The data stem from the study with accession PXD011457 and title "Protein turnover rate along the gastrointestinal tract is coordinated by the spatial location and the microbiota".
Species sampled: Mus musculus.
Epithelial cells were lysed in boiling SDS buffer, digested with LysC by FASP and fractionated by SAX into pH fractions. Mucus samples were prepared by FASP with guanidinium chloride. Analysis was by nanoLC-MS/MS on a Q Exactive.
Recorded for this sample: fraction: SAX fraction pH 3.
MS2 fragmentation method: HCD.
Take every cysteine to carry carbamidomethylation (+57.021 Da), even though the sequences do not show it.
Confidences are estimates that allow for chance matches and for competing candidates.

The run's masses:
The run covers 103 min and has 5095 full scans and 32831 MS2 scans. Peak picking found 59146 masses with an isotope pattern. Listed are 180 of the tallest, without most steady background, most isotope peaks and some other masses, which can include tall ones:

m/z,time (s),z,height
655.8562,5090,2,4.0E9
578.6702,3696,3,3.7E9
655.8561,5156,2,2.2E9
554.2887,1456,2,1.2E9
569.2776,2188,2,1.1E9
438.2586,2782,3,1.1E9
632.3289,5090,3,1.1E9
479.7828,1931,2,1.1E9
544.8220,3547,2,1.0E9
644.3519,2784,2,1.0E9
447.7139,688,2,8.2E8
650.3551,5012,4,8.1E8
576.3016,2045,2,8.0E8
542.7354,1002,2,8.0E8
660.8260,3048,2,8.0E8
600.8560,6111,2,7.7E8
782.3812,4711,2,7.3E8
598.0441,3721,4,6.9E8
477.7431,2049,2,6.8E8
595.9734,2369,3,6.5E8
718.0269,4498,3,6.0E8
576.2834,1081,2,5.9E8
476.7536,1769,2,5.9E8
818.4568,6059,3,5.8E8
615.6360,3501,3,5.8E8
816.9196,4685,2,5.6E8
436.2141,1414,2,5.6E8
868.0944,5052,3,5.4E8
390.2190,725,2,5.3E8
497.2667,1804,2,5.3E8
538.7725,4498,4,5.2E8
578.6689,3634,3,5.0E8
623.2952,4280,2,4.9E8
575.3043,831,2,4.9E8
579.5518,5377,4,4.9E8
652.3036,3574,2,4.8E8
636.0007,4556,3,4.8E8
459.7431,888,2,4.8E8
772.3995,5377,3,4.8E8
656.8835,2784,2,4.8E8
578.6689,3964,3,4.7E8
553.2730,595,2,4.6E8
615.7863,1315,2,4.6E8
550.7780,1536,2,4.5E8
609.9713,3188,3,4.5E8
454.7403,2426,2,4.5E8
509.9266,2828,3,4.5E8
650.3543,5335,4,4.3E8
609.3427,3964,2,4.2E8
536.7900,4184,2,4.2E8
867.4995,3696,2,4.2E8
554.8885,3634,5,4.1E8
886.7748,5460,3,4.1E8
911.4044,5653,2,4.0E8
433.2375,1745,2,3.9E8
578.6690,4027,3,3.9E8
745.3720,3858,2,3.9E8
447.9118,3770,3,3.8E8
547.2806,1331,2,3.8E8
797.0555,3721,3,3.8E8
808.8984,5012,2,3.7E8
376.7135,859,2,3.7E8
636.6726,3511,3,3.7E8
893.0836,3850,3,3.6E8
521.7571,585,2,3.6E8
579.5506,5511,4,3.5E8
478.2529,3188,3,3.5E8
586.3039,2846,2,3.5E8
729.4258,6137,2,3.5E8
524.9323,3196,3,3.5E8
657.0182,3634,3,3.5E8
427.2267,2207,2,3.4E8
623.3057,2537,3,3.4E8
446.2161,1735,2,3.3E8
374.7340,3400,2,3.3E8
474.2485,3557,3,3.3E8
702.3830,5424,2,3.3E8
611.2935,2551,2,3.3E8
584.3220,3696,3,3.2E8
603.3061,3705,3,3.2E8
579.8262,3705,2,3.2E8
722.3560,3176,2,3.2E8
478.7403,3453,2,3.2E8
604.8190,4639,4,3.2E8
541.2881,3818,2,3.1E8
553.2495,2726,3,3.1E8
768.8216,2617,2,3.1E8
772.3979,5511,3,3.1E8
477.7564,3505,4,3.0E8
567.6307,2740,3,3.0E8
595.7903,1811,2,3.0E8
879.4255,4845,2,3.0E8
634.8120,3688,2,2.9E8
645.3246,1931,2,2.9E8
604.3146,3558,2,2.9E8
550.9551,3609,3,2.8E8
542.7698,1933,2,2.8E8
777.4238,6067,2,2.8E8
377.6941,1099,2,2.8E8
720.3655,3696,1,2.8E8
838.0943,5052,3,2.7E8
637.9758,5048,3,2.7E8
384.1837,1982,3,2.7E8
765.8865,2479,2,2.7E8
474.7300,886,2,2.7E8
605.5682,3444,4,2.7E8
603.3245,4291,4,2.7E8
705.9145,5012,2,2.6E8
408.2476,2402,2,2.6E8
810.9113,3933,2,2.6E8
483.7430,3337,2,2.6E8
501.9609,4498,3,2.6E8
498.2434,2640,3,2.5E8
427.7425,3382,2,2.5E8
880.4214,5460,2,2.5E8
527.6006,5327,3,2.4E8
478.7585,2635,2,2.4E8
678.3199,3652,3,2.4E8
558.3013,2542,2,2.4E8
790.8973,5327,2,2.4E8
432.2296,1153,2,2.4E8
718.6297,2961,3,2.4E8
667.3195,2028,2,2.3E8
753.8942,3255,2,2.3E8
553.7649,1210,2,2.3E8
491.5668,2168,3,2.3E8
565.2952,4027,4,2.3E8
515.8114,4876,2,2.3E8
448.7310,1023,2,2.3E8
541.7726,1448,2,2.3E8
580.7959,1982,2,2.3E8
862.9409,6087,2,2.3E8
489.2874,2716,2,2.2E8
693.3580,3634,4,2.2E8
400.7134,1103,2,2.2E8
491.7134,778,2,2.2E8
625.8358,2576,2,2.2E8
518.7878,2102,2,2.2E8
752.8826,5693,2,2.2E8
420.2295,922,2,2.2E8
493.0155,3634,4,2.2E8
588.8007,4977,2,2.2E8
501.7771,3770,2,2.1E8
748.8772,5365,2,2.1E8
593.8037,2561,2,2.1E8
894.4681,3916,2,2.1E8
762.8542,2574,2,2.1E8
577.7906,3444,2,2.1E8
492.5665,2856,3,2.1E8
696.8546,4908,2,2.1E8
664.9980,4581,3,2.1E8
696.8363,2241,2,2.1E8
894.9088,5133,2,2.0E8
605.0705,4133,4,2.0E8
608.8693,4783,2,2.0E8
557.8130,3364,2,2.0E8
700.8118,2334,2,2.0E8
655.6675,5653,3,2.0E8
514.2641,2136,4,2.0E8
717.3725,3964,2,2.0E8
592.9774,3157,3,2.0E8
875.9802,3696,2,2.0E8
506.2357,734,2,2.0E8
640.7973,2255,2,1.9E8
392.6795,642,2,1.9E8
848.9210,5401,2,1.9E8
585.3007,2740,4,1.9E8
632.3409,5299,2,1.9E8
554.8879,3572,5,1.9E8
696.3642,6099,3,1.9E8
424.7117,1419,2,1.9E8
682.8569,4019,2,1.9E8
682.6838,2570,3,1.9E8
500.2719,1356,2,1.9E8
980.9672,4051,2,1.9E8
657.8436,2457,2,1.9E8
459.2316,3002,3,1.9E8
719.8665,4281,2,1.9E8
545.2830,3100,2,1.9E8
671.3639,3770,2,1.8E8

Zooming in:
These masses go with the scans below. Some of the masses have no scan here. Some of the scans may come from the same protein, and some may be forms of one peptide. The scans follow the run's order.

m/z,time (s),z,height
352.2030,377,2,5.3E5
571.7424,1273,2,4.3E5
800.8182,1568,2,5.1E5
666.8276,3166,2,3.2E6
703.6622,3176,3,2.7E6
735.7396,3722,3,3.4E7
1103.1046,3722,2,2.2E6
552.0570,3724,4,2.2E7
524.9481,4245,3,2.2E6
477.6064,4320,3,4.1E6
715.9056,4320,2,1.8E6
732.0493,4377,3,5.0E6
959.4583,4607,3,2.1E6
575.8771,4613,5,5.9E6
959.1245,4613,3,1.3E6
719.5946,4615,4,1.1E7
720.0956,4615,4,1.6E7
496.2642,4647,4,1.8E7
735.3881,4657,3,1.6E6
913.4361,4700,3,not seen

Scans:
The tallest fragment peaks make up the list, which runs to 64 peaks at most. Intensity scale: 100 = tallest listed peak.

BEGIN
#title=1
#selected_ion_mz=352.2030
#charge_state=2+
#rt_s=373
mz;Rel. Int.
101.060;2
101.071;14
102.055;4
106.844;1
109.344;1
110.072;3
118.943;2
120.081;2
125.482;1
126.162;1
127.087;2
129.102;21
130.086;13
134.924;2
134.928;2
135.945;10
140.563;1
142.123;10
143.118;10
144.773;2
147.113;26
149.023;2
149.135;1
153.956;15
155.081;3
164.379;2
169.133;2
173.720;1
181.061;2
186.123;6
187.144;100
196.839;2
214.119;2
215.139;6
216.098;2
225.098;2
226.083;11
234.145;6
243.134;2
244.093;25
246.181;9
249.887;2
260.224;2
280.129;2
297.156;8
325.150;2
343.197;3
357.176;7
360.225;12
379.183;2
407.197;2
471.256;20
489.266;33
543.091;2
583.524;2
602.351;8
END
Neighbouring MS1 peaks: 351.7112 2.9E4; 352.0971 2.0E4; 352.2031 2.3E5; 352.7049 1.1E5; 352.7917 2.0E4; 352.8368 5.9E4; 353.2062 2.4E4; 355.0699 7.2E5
Rank 1: TLAGDVK
Estimated confidence: 95%
Source protein: AKT-interacting protein (Aktip, Q64362)
Peak annotations: y1 at 147.11; y2 at 246.18; y5 at 489.27; y6 at 602.35; b2 at 215.14; b4 at 343.20; y1-H2O at 129.10; y1-NH3 at 130.09; y5-H2O at 471.26; a2 at 187.14; internal AGD at 244.09; internal LAGD at 357.18

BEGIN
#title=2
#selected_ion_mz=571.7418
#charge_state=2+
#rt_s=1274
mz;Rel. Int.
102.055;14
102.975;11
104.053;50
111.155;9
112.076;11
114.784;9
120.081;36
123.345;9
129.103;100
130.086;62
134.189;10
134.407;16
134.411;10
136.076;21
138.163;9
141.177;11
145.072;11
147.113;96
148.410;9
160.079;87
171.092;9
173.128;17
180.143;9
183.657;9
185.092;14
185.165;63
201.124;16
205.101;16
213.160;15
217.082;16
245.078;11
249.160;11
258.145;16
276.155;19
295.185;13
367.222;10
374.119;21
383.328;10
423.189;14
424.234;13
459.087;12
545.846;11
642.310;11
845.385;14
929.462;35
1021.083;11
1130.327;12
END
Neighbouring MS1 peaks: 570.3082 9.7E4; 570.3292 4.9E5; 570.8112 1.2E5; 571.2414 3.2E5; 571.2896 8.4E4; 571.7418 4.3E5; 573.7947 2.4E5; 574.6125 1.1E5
Rank 1: not identified

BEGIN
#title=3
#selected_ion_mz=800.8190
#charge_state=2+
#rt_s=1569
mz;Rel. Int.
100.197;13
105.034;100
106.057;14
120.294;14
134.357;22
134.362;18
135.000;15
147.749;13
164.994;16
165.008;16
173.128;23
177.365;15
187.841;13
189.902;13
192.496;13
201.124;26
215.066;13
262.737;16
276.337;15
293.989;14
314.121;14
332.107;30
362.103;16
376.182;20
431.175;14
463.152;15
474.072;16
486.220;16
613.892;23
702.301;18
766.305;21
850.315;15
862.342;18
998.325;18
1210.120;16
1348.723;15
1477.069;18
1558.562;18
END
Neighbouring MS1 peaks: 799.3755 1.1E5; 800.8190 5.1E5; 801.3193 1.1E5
Rank 1: VTDDMLCAGDM[Oxidation]DGGK
Estimated confidence: 85%
Source protein: Kallikrein-1 (Klk1, P15947)
Peak annotations: y4 at 376.18; y8 at 766.31; b2 at 201.12; b4 at 431.18; y8-CH4SO at 702.30; y9-CH4SO at 862.34; a2 at 173.13

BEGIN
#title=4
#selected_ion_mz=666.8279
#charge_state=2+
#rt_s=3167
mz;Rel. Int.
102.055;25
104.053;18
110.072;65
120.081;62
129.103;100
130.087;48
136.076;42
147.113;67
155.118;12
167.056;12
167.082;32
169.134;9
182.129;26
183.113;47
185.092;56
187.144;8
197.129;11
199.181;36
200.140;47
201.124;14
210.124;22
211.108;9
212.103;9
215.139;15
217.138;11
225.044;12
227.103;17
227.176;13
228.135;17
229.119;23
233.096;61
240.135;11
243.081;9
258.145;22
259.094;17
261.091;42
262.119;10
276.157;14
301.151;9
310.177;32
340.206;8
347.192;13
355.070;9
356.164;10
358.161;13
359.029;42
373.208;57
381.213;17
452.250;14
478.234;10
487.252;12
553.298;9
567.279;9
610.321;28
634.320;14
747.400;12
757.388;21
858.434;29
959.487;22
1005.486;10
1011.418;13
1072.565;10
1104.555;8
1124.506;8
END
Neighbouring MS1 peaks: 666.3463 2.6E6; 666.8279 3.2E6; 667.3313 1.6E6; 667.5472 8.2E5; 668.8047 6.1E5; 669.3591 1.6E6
Rank 1: EMLTTFGTAAYK
Estimated confidence: 99%
Source protein: E3 ubiquitin-protein ligase UBR2 (Ubr2, Q6WKZ8)
Peak annotations: y1 at 147.11; y2 at 310.18; y3 at 381.21; y4 at 452.25; y5 at 553.30; y6 at 610.32; y7 at 757.39; y8 at 858.43; y9 at 959.49; y10 at 1072.57; b2 at 261.09; y1-H2O at 129.10; y1-NH3 at 130.09; b2-H2O at 243.08; b3-H2O at 356.16; a1 at 102.06; a2 at 233.10; internal GTAA at 301.15; immonium M at 104.05; immonium F at 120.08; immonium Y at 136.08
Likely also present: QVVEEIFNPEK/2 at m/z 666.34, with b2 at 228.14; y2 at 276.16; y3 at 373.21; y4 at 487.25; y5 at 634.32; y6 at 747.40; y8 at 1005.49; y9 at 1104.56

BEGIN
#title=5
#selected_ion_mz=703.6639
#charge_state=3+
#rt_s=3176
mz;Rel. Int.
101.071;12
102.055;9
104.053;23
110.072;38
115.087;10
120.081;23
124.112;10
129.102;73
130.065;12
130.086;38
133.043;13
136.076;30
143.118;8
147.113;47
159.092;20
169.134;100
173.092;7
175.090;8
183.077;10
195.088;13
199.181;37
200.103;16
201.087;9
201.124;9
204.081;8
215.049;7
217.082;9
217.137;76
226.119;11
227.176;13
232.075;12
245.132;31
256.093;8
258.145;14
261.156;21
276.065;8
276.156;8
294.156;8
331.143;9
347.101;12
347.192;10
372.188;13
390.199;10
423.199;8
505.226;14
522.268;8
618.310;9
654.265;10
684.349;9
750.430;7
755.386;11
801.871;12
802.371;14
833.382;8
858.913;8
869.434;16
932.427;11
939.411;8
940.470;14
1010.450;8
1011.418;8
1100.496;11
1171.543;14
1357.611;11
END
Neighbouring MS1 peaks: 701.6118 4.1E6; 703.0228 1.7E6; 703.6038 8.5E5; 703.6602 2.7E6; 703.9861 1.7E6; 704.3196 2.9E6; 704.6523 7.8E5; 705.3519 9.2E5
Rank 1: IMAQMSEMQRHFIDENK selected as M+1
Estimated confidence: 90%
Source protein: E3 ubiquitin-protein ligase UBR2 (Ubr2, Q6WKZ8)
Peak annotations: y1 at 147.11; y2 at 261.16; y3 at 390.20; y4 at 505.23; y5 at 618.31; y15++ at 932.43; b2 at 245.13; y1-H2O at 129.10; y1-NH3 at 130.09; y3-H2O at 372.19; a2 at 217.14; internal MAQ at 331.14; immonium Q at 101.07; immonium E at 102.06; immonium M at 104.05; immonium H at 110.07; immonium F at 120.08

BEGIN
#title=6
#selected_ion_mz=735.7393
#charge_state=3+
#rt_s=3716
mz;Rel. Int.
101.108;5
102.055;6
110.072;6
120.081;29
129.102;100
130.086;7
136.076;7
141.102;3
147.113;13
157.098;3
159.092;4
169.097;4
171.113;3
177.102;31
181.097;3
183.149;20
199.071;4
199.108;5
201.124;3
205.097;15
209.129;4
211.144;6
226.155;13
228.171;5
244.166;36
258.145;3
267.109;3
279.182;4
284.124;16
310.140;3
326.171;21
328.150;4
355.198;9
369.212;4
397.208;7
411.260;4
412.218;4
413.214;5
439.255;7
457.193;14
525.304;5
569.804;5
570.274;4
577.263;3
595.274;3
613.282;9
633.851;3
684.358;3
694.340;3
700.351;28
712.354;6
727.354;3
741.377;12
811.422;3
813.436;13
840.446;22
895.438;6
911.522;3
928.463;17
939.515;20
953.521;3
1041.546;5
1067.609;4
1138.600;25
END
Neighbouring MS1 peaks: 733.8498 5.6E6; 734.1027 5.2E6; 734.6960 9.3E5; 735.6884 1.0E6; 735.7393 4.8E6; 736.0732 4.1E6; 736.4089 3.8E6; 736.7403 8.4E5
Rank 1: KPADITDVVKPIDLPTEEPK
Estimated confidence: 99%
Source protein: Kallikrein-1 (Klk1, P15947) (or a close relative)
Peak annotations: y1 at 147.11; y2 at 244.17; y6 at 700.35; y7 at 813.44; y8 at 928.46; y9 at 1041.55; y10 at 1138.60; y10++ at 569.80; y11++ at 633.85; b2 at 226.16; b4 at 412.22; b5 at 525.30; b7 at 741.38; b8 at 840.45; b9 at 939.52; b10 at 1067.61; y1-H2O at 129.10; y1-NH3 at 130.09; y3-H2O at 355.20; b2-NH3 at 209.13; b3-H2O at 279.18; a1 at 101.11; a9 at 911.52; internal PAD at 284.12; internal PTE-H2O at 310.14; internal PID at 326.17; internal PTE at 328.15; internal PADI at 397.21; internal PIDL at 439.26; internal PTEE at 457.19; internal PADITD at 613.28; immonium E at 102.06

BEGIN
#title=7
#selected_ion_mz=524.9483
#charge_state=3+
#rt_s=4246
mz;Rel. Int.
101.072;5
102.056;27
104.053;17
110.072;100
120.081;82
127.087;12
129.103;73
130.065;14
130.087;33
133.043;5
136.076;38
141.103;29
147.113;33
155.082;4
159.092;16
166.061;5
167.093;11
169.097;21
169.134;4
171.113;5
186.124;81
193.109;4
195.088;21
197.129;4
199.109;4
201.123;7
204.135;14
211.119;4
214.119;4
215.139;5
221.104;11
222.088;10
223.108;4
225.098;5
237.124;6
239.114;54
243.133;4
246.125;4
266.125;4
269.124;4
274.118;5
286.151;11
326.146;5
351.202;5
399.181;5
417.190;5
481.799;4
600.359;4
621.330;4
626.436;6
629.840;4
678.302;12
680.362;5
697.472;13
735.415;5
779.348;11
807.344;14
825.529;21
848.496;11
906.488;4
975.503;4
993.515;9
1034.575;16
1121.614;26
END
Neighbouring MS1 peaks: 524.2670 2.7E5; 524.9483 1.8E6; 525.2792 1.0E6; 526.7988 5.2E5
Rank 1: NVTHSWIERVFGK
Estimated confidence: 99%
Source protein: La-related protein 7 (Larp7, Q05CL8)
Peak annotations: y1 at 147.11; y2 at 204.14; y3 at 351.20; y6 at 735.42; y7 at 848.50; y8 at 1034.58; y9 at 1121.61; y10++ at 629.84; y11++ at 680.36; b2 at 214.12; y1-H2O at 129.10; y1-NH3 at 130.09; y10-NH3++ at 621.33; a2 at 186.12; internal VT at 201.12; internal TH-CO at 211.12; internal IE-CO at 215.14; internal TH-H2O at 221.10; internal HS at 225.10; internal TH at 239.11; internal IE at 243.13; internal SW-CO at 246.13; internal SW at 274.12; internal ER at 286.15; internal THS at 326.15; immonium E at 102.06; immonium H at 110.07; immonium F at 120.08; immonium W at 159.09

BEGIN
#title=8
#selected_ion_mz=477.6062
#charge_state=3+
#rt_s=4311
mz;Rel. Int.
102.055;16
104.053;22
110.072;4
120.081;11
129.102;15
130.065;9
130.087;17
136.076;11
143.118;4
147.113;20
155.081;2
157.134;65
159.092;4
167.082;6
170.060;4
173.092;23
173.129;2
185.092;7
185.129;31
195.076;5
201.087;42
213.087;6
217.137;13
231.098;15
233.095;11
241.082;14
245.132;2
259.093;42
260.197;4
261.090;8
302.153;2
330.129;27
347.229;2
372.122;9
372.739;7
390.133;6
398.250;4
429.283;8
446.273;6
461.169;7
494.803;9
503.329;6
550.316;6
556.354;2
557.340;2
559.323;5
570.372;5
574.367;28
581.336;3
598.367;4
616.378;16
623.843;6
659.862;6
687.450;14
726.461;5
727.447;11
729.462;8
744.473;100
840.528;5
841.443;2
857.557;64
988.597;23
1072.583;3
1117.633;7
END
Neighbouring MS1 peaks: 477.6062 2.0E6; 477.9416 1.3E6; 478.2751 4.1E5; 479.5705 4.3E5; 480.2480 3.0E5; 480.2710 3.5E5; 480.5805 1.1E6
Rank 1: LAEEMLGLARSLK
Estimated confidence: 99%
Source protein: Vesicle transport protein USE1 (Use1, Q9CQ56)
Peak annotations: y1 at 147.11; y2 at 260.20; y3 at 347.23; y4 at 503.33; y5 at 574.37; y6 at 687.45; y7 at 744.47; y7++ at 372.74; y8 at 857.56; y8++ at 429.28; y9 at 988.60; y9++ at 494.80; y10 at 1117.63; y10++ at 559.32; y11++ at 623.84; b2 at 185.13; y1-H2O at 129.10; y1-NH3 at 130.09; y5-H2O at 556.35; y5-NH3 at 557.34; y7-H2O at 726.46; y7-NH3 at 727.45; y8-NH3 at 840.53; y10-H2O++ at 550.32; a2 at 157.13; internal AE-CO at 173.09; internal AE at 201.09; internal ML-CO at 217.14; internal EE-CO at 231.10; internal EM-CO at 233.10; internal EE-H2O at 241.08; internal ML at 245.13; internal EE at 259.09; internal EM at 261.09; internal MLG at 302.15; internal AEE at 330.13; internal EEM-H2O at 372.12; internal EEM at 390.13; internal GLAR at 398.25; internal AEEM at 461.17; immonium E at 102.06; immonium M at 104.05

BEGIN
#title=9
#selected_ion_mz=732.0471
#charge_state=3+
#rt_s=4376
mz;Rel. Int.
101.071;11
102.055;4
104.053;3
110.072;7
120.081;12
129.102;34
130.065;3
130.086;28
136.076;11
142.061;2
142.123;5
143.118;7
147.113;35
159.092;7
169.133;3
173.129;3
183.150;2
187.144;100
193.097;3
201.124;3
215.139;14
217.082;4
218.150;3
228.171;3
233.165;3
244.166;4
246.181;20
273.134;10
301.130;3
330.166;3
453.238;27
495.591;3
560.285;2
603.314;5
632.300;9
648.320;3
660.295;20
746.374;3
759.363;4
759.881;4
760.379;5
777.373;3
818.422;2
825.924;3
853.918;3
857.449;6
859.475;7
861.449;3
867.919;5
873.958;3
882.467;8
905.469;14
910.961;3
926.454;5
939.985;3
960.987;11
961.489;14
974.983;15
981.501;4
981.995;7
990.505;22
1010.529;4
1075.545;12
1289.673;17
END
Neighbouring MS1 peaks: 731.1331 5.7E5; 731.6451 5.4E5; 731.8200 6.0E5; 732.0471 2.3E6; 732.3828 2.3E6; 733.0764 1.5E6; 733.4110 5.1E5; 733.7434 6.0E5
Rank 1: TITDLFLRDVDTRGESEVK
Estimated confidence: 99%
Source protein: Apoptosis facilitator Bcl-2-like protein 14 (Bcl2l14, Q9CPT0)
Peak annotations: y1 at 147.11; y2 at 246.18; y6 at 648.32; y8 at 905.47; y8++ at 453.24; y10++ at 560.29; y14++ at 825.92; y15++ at 882.47; y16++ at 939.99; y17++ at 990.51; b2 at 215.14; b11 at 1289.67; b17++ at 974.98; y1-H2O at 129.10; y1-NH3 at 130.09; y2-H2O at 228.17; y15-NH3++ at 873.96; y17-H2O++ at 981.50; y17-NH3++ at 982.00; a2 at 187.14; internal TD at 217.08; internal ITD at 330.17; immonium E at 102.06; immonium F at 120.08

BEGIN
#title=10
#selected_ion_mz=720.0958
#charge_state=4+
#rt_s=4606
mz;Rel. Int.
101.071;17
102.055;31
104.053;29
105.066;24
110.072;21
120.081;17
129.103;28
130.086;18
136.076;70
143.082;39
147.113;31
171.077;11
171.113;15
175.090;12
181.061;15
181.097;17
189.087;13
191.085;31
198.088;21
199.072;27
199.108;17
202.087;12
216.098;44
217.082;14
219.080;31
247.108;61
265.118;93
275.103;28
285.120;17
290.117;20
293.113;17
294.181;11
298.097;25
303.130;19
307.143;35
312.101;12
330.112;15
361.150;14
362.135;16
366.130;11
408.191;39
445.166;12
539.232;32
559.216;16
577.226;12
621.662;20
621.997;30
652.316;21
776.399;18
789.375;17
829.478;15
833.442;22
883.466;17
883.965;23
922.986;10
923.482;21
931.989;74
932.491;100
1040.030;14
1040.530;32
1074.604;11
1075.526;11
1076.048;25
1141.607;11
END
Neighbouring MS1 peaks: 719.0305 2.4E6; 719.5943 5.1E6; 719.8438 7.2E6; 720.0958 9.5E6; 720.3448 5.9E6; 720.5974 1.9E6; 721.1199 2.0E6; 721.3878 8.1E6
Rank 1: EYSQSMASEPTLLQHRVEHLMTCK selected as M+2
Estimated confidence: 99%
Source protein: Epidermal growth factor receptor kinase substrate 8-like protein 3 (Eps8l3, Q91WL0)
Peak annotations: y1 at 147.11; y2 at 307.14; y3 at 408.19; y4 at 539.23; y5 at 652.32; y6 at 789.38; y12++ at 776.40; y14++ at 883.47; y15++ at 931.99; y15+++ at 621.66; y17++ at 1040.03; b2 at 293.11; y1-H2O at 129.10; y1-NH3 at 130.09; y2-NH3 at 290.12; y15-H2O++ at 922.99; y15-NH3++ at 923.48; b2-H2O at 275.10; b3-H2O at 362.14; b5-H2O at 577.23; a1 at 102.06; a2 at 265.12; internal PT-CO at 171.11; internal PT-H2O at 181.10; internal SE-CO at 189.09; internal SM-CO at 191.09; internal SQ-H2O at 198.09; internal SE-H2O at 199.07; internal PT at 199.11; internal SQ at 216.10; internal SE at 217.08; internal SM at 219.08; internal SQS-H2O at 285.12; internal SQS at 303.13; immonium Q at 101.07; immonium M at 104.05; immonium H at 110.07; immonium Y at 136.08; y15+++ 13C at 622.00; y14++ 13C at 883.97; y15++ 13C at 932.49; y17++ 13C at 1040.53

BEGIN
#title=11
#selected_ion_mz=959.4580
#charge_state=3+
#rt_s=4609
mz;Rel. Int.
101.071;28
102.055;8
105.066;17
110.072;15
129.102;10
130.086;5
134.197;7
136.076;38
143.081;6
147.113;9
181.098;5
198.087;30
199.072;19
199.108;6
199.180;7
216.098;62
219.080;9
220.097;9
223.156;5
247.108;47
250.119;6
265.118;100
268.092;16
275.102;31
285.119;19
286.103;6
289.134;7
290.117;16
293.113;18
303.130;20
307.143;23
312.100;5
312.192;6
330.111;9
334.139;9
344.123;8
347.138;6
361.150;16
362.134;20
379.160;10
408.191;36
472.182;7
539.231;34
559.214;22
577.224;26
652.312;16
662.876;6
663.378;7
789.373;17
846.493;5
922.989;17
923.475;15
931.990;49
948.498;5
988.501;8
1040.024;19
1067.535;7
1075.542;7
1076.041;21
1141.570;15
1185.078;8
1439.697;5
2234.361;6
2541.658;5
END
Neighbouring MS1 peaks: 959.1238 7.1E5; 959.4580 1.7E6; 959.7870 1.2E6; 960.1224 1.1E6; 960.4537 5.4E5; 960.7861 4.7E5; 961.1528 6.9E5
Rank 1: EYSQSMASEPTLLQHRVEHLMTCK selected as M+1
Estimated confidence: 90%
Source protein: Epidermal growth factor receptor kinase substrate 8-like protein 3 (Eps8l3, Q91WL0)
Peak annotations: y1 at 147.11; y2 at 307.14; y3 at 408.19; y4 at 539.23; y5 at 652.31; y6 at 789.37; y15++ at 931.99; y17++ at 1040.02; y18++ at 1075.54; b2 at 293.11; y1-H2O at 129.10; y1-NH3 at 130.09; y2-H2O at 289.13; y2-NH3 at 290.12; y15-H2O++ at 922.99; y15-NH3++ at 923.48; b2-H2O at 275.10; b3-H2O at 362.13; b5-H2O at 577.22; a1 at 102.06; a2 at 265.12; internal PT-H2O at 181.10; internal SQ-H2O at 198.09; internal PT at 199.11; internal SQ at 216.10; internal SM at 219.08; internal SQS-H2O at 285.12; internal SQS at 303.13; internal PTL at 312.19; internal QSM at 347.14; internal YSQ-H2O at 361.15; internal YSQ at 379.16; immonium Q at 101.07; immonium H at 110.07; immonium Y at 136.08; y18++ 13C at 1076.04

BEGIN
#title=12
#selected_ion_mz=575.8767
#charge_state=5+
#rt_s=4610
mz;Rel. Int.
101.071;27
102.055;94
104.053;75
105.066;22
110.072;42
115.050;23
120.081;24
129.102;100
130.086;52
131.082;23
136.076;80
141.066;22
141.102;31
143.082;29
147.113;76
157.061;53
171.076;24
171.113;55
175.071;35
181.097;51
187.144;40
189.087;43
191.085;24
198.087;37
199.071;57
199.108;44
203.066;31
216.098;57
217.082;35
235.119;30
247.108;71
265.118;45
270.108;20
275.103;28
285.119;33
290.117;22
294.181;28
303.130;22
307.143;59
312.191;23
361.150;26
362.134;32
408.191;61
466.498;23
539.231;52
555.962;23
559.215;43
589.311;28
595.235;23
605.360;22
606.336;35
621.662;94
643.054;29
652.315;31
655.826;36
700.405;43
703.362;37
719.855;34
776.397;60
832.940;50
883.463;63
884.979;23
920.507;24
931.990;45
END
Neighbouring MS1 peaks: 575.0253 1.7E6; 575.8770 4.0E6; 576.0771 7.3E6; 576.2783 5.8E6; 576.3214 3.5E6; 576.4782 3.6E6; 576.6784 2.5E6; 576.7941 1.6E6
Rank 1: EYSQSMASEPTLLQHRVEHLMTCK
Estimated confidence: 99%
Source protein: Epidermal growth factor receptor kinase substrate 8-like protein 3 (Eps8l3, Q91WL0)
Peak annotations: y1 at 147.11; y2 at 307.14; y3 at 408.19; y4 at 539.23; y5 at 652.32; y10++ at 655.83; y11++ at 719.86; y12++ at 776.40; y13++ at 832.94; y14++ at 883.46; y14+++ at 589.31; y15++ at 931.99; y15+++ at 621.66; b5 at 595.24; y1-H2O at 129.10; y1-NH3 at 130.09; y2-NH3 at 290.12; b2-H2O at 275.10; b3-H2O at 362.13; a1 at 102.06; a2 at 265.12; internal PT-CO at 171.11; internal PT-H2O at 181.10; internal SE-CO at 189.09; internal SQ-H2O at 198.09; internal SE-H2O at 199.07; internal PT at 199.11; internal SQ at 216.10; internal SE at 217.08; internal SQS-H2O at 285.12; internal PTL-H2O at 294.18; internal SQS at 303.13; internal PTL at 312.19; immonium Q at 101.07; immonium M at 104.05; immonium H at 110.07; immonium Y at 136.08

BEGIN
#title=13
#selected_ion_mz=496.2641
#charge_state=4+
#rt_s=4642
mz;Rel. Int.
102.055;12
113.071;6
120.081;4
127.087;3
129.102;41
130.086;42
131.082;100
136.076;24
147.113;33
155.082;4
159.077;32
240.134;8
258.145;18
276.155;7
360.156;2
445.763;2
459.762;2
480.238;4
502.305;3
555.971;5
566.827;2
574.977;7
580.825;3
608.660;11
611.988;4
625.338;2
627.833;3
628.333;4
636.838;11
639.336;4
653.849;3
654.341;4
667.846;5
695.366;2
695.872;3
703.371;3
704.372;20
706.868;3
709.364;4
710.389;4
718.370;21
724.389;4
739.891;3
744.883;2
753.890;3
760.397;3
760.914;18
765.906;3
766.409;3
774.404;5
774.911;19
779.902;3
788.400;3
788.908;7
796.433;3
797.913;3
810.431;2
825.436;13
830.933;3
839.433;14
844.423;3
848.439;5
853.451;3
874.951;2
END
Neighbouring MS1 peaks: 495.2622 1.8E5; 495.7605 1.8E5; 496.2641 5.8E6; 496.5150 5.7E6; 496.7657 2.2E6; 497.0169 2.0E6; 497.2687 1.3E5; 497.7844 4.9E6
Rank 1: SATGPFDRERLLSYLEK
Estimated confidence: 90%
Source protein: Tropomodulin-3 (Tmod3, Q9JHJ0)
Peak annotations: y1 at 147.11; y2 at 276.16; y5 at 639.34; y13+++ at 555.97; y14+++ at 574.98; y15+++ at 608.66; b2 at 159.08; y1-H2O at 129.10; y1-NH3 at 130.09; y2-H2O at 258.15; y8-H2O++ at 502.31; y9-H2O++ at 566.83; y14-NH3++ at 853.45; b13-H2O++ at 706.87; b14-H2O++ at 788.40; a2 at 131.08; internal GP-CO at 127.09; internal GP at 155.08; internal PFD at 360.16; immonium E at 102.06; immonium F at 120.08; immonium Y at 136.08

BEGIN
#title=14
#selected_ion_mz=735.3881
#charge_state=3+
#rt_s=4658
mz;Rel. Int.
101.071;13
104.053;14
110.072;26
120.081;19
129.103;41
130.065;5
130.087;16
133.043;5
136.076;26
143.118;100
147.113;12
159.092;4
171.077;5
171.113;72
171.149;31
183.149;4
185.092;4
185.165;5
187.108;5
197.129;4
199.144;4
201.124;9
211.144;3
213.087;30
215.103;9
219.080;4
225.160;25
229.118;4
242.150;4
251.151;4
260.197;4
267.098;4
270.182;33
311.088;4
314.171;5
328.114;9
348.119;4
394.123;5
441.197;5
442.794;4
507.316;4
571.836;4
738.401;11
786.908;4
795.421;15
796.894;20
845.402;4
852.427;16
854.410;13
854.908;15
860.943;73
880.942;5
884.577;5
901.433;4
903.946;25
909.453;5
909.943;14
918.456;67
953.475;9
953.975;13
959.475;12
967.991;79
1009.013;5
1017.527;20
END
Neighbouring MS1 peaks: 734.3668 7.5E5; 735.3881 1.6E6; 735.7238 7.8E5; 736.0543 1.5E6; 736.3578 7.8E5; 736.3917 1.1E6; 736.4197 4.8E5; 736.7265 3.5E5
Rank 1: GLVVDMNGFEEERRLAQLK
Estimated confidence: 99%
Source protein: Alanine--tRNA ligase, cytoplasmic (Aars1, Q8BGQ7)
Peak annotations: y1 at 147.11; y2 at 260.20; y7 at 884.58; y7++ at 442.79; y8++ at 507.32; y9++ at 571.84; y12++ at 738.40; y13++ at 795.42; y14++ at 860.94; y15++ at 918.46; y16++ at 967.99; y17++ at 1017.53; b2 at 171.11; b3 at 270.18; y1-H2O at 129.10; y1-NH3 at 130.09; y13-NH3++ at 786.91; y14-NH3++ at 852.43; y15-H2O++ at 909.45; y15-NH3++ at 909.94; y16-NH3++ at 959.48; y17-NH3++ at 1009.01; a2 at 143.12; internal VV-CO at 171.15; internal VD-CO at 187.11; internal VV at 199.14; internal VD at 215.10; internal QL at 242.15; internal VVD at 314.17; immonium Q at 101.07; immonium M at 104.05; immonium F at 120.08

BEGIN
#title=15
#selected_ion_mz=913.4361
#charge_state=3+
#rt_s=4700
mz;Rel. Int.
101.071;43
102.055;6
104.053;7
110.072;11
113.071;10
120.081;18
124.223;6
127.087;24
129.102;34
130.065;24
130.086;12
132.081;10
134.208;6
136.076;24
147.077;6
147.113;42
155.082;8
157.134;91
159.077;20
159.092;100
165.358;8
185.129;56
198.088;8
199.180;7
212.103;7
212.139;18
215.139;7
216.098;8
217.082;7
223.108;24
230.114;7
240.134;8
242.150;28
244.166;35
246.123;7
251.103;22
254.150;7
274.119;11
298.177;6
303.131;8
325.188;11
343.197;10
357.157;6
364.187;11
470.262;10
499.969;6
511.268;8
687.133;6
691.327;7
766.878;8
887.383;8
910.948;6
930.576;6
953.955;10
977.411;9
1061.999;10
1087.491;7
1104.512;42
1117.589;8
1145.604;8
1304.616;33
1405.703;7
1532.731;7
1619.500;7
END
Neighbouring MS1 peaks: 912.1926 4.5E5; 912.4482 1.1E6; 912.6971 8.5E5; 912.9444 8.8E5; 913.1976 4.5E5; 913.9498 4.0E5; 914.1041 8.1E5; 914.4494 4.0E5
Rank 1: ALGTWSTDSWTQ[Deamidated]VSLPCRGSPSSEK
Estimated confidence: 55%
Competing matches: ALGTWSTDSWTQVSLPCRGSPSSEK selected as M+1, 35%
The 1 Da shift has two readings: isotope or deamidation.
Source protein: Apoptosis facilitator Bcl-2-like protein 14 (Bcl2l14, Q9CPT0)
Peak annotations, assuming the first: y1 at 147.11; y7 at 691.33; y10 at 1104.51; y12 at 1304.62; y14 at 1532.73; y14++ at 766.88; y17++ at 953.96; y19++ at 1062.00; b2 at 185.13; b3 at 242.15; b4 at 343.20; y1-H2O at 129.10; y1-NH3 at 130.09; b4-H2O at 325.19; b5-H2O at 511.27; b10-H2O at 1087.49; a2 at 157.13; internal GT at 159.08; internal TD at 217.08; internal WS-CO at 246.12; internal WS at 274.12; internal SLP at 298.18; immonium E at 102.06; immonium W at 159.09

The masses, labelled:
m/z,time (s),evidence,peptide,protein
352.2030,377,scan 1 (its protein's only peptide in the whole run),TLAGDVK,Aktip (rests on one peptide)
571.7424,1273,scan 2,no label,-
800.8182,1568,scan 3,VTDDMLCAGDM[Oxidation]DGGK,Klk1
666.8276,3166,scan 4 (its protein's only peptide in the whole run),EMLTTFGTAAYK,Ubr2 (rests on one peptide)
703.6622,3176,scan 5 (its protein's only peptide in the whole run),IMAQMSEMQRHFIDENK selected as M+1,Ubr2 (rests on one peptide)
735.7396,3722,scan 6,KPADITDVVKPIDLPTEEPK,Klk1 (or a close relative)
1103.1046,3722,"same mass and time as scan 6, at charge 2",KPADITDVVKPIDLPTEEPK,Klk1 (or a close relative)
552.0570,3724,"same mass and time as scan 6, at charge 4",KPADITDVVKPIDLPTEEPK,Klk1 (or a close relative)
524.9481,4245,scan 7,NVTHSWIERVFGK,Larp7
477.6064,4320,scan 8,LAEEMLGLARSLK,Use1
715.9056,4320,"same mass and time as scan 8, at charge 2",LAEEMLGLARSLK,Use1
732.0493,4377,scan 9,TITDLFLRDVDTRGESEVK,Bcl2l14
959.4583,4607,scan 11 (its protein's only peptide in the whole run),EYSQSMASEPTLLQHRVEHLMTCK selected as M+1,Eps8l3 (rests on one peptide)
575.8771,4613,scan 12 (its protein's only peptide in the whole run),EYSQSMASEPTLLQHRVEHLMTCK,Eps8l3 (rests on one peptide)
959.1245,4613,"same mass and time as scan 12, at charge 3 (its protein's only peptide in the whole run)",EYSQSMASEPTLLQHRVEHLMTCK,Eps8l3 (rests on one peptide)
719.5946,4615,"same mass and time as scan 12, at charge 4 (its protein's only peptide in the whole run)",EYSQSMASEPTLLQHRVEHLMTCK,Eps8l3 (rests on one peptide)
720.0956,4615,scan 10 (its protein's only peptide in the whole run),EYSQSMASEPTLLQHRVEHLMTCK selected as M+2,Eps8l3 (rests on one peptide)
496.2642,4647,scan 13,SATGPFDRERLLSYLEK,Tmod3
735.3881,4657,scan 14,GLVVDMNGFEEERRLAQLK,Aars1
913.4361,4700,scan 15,ALGTWSTDSWTQ[Deamidated]VSLPCRGSPSSEK (uncertain),Bcl2l14

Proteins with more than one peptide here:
- Scans 3 and 6: 2 peptides of Kallikrein-1 (Klk1, P15947). These scans cover residues 128-147 and 192-206 of its 261 residues. 1 of the peptides could also come from a close relative.
- Scans 4 and 5: 2 peptides of E3 ubiquitin-protein ligase UBR2 (Ubr2, Q6WKZ8). These scans cover residues 1045-1061 and 1303-1314 of its 1755 residues.
- Scans 9 and 15: 2 peptides of Apoptosis facilitator Bcl-2-like protein 14 (Bcl2l14, Q9CPT0). These scans cover residues 57-81 and 249-267 of its 328 residues.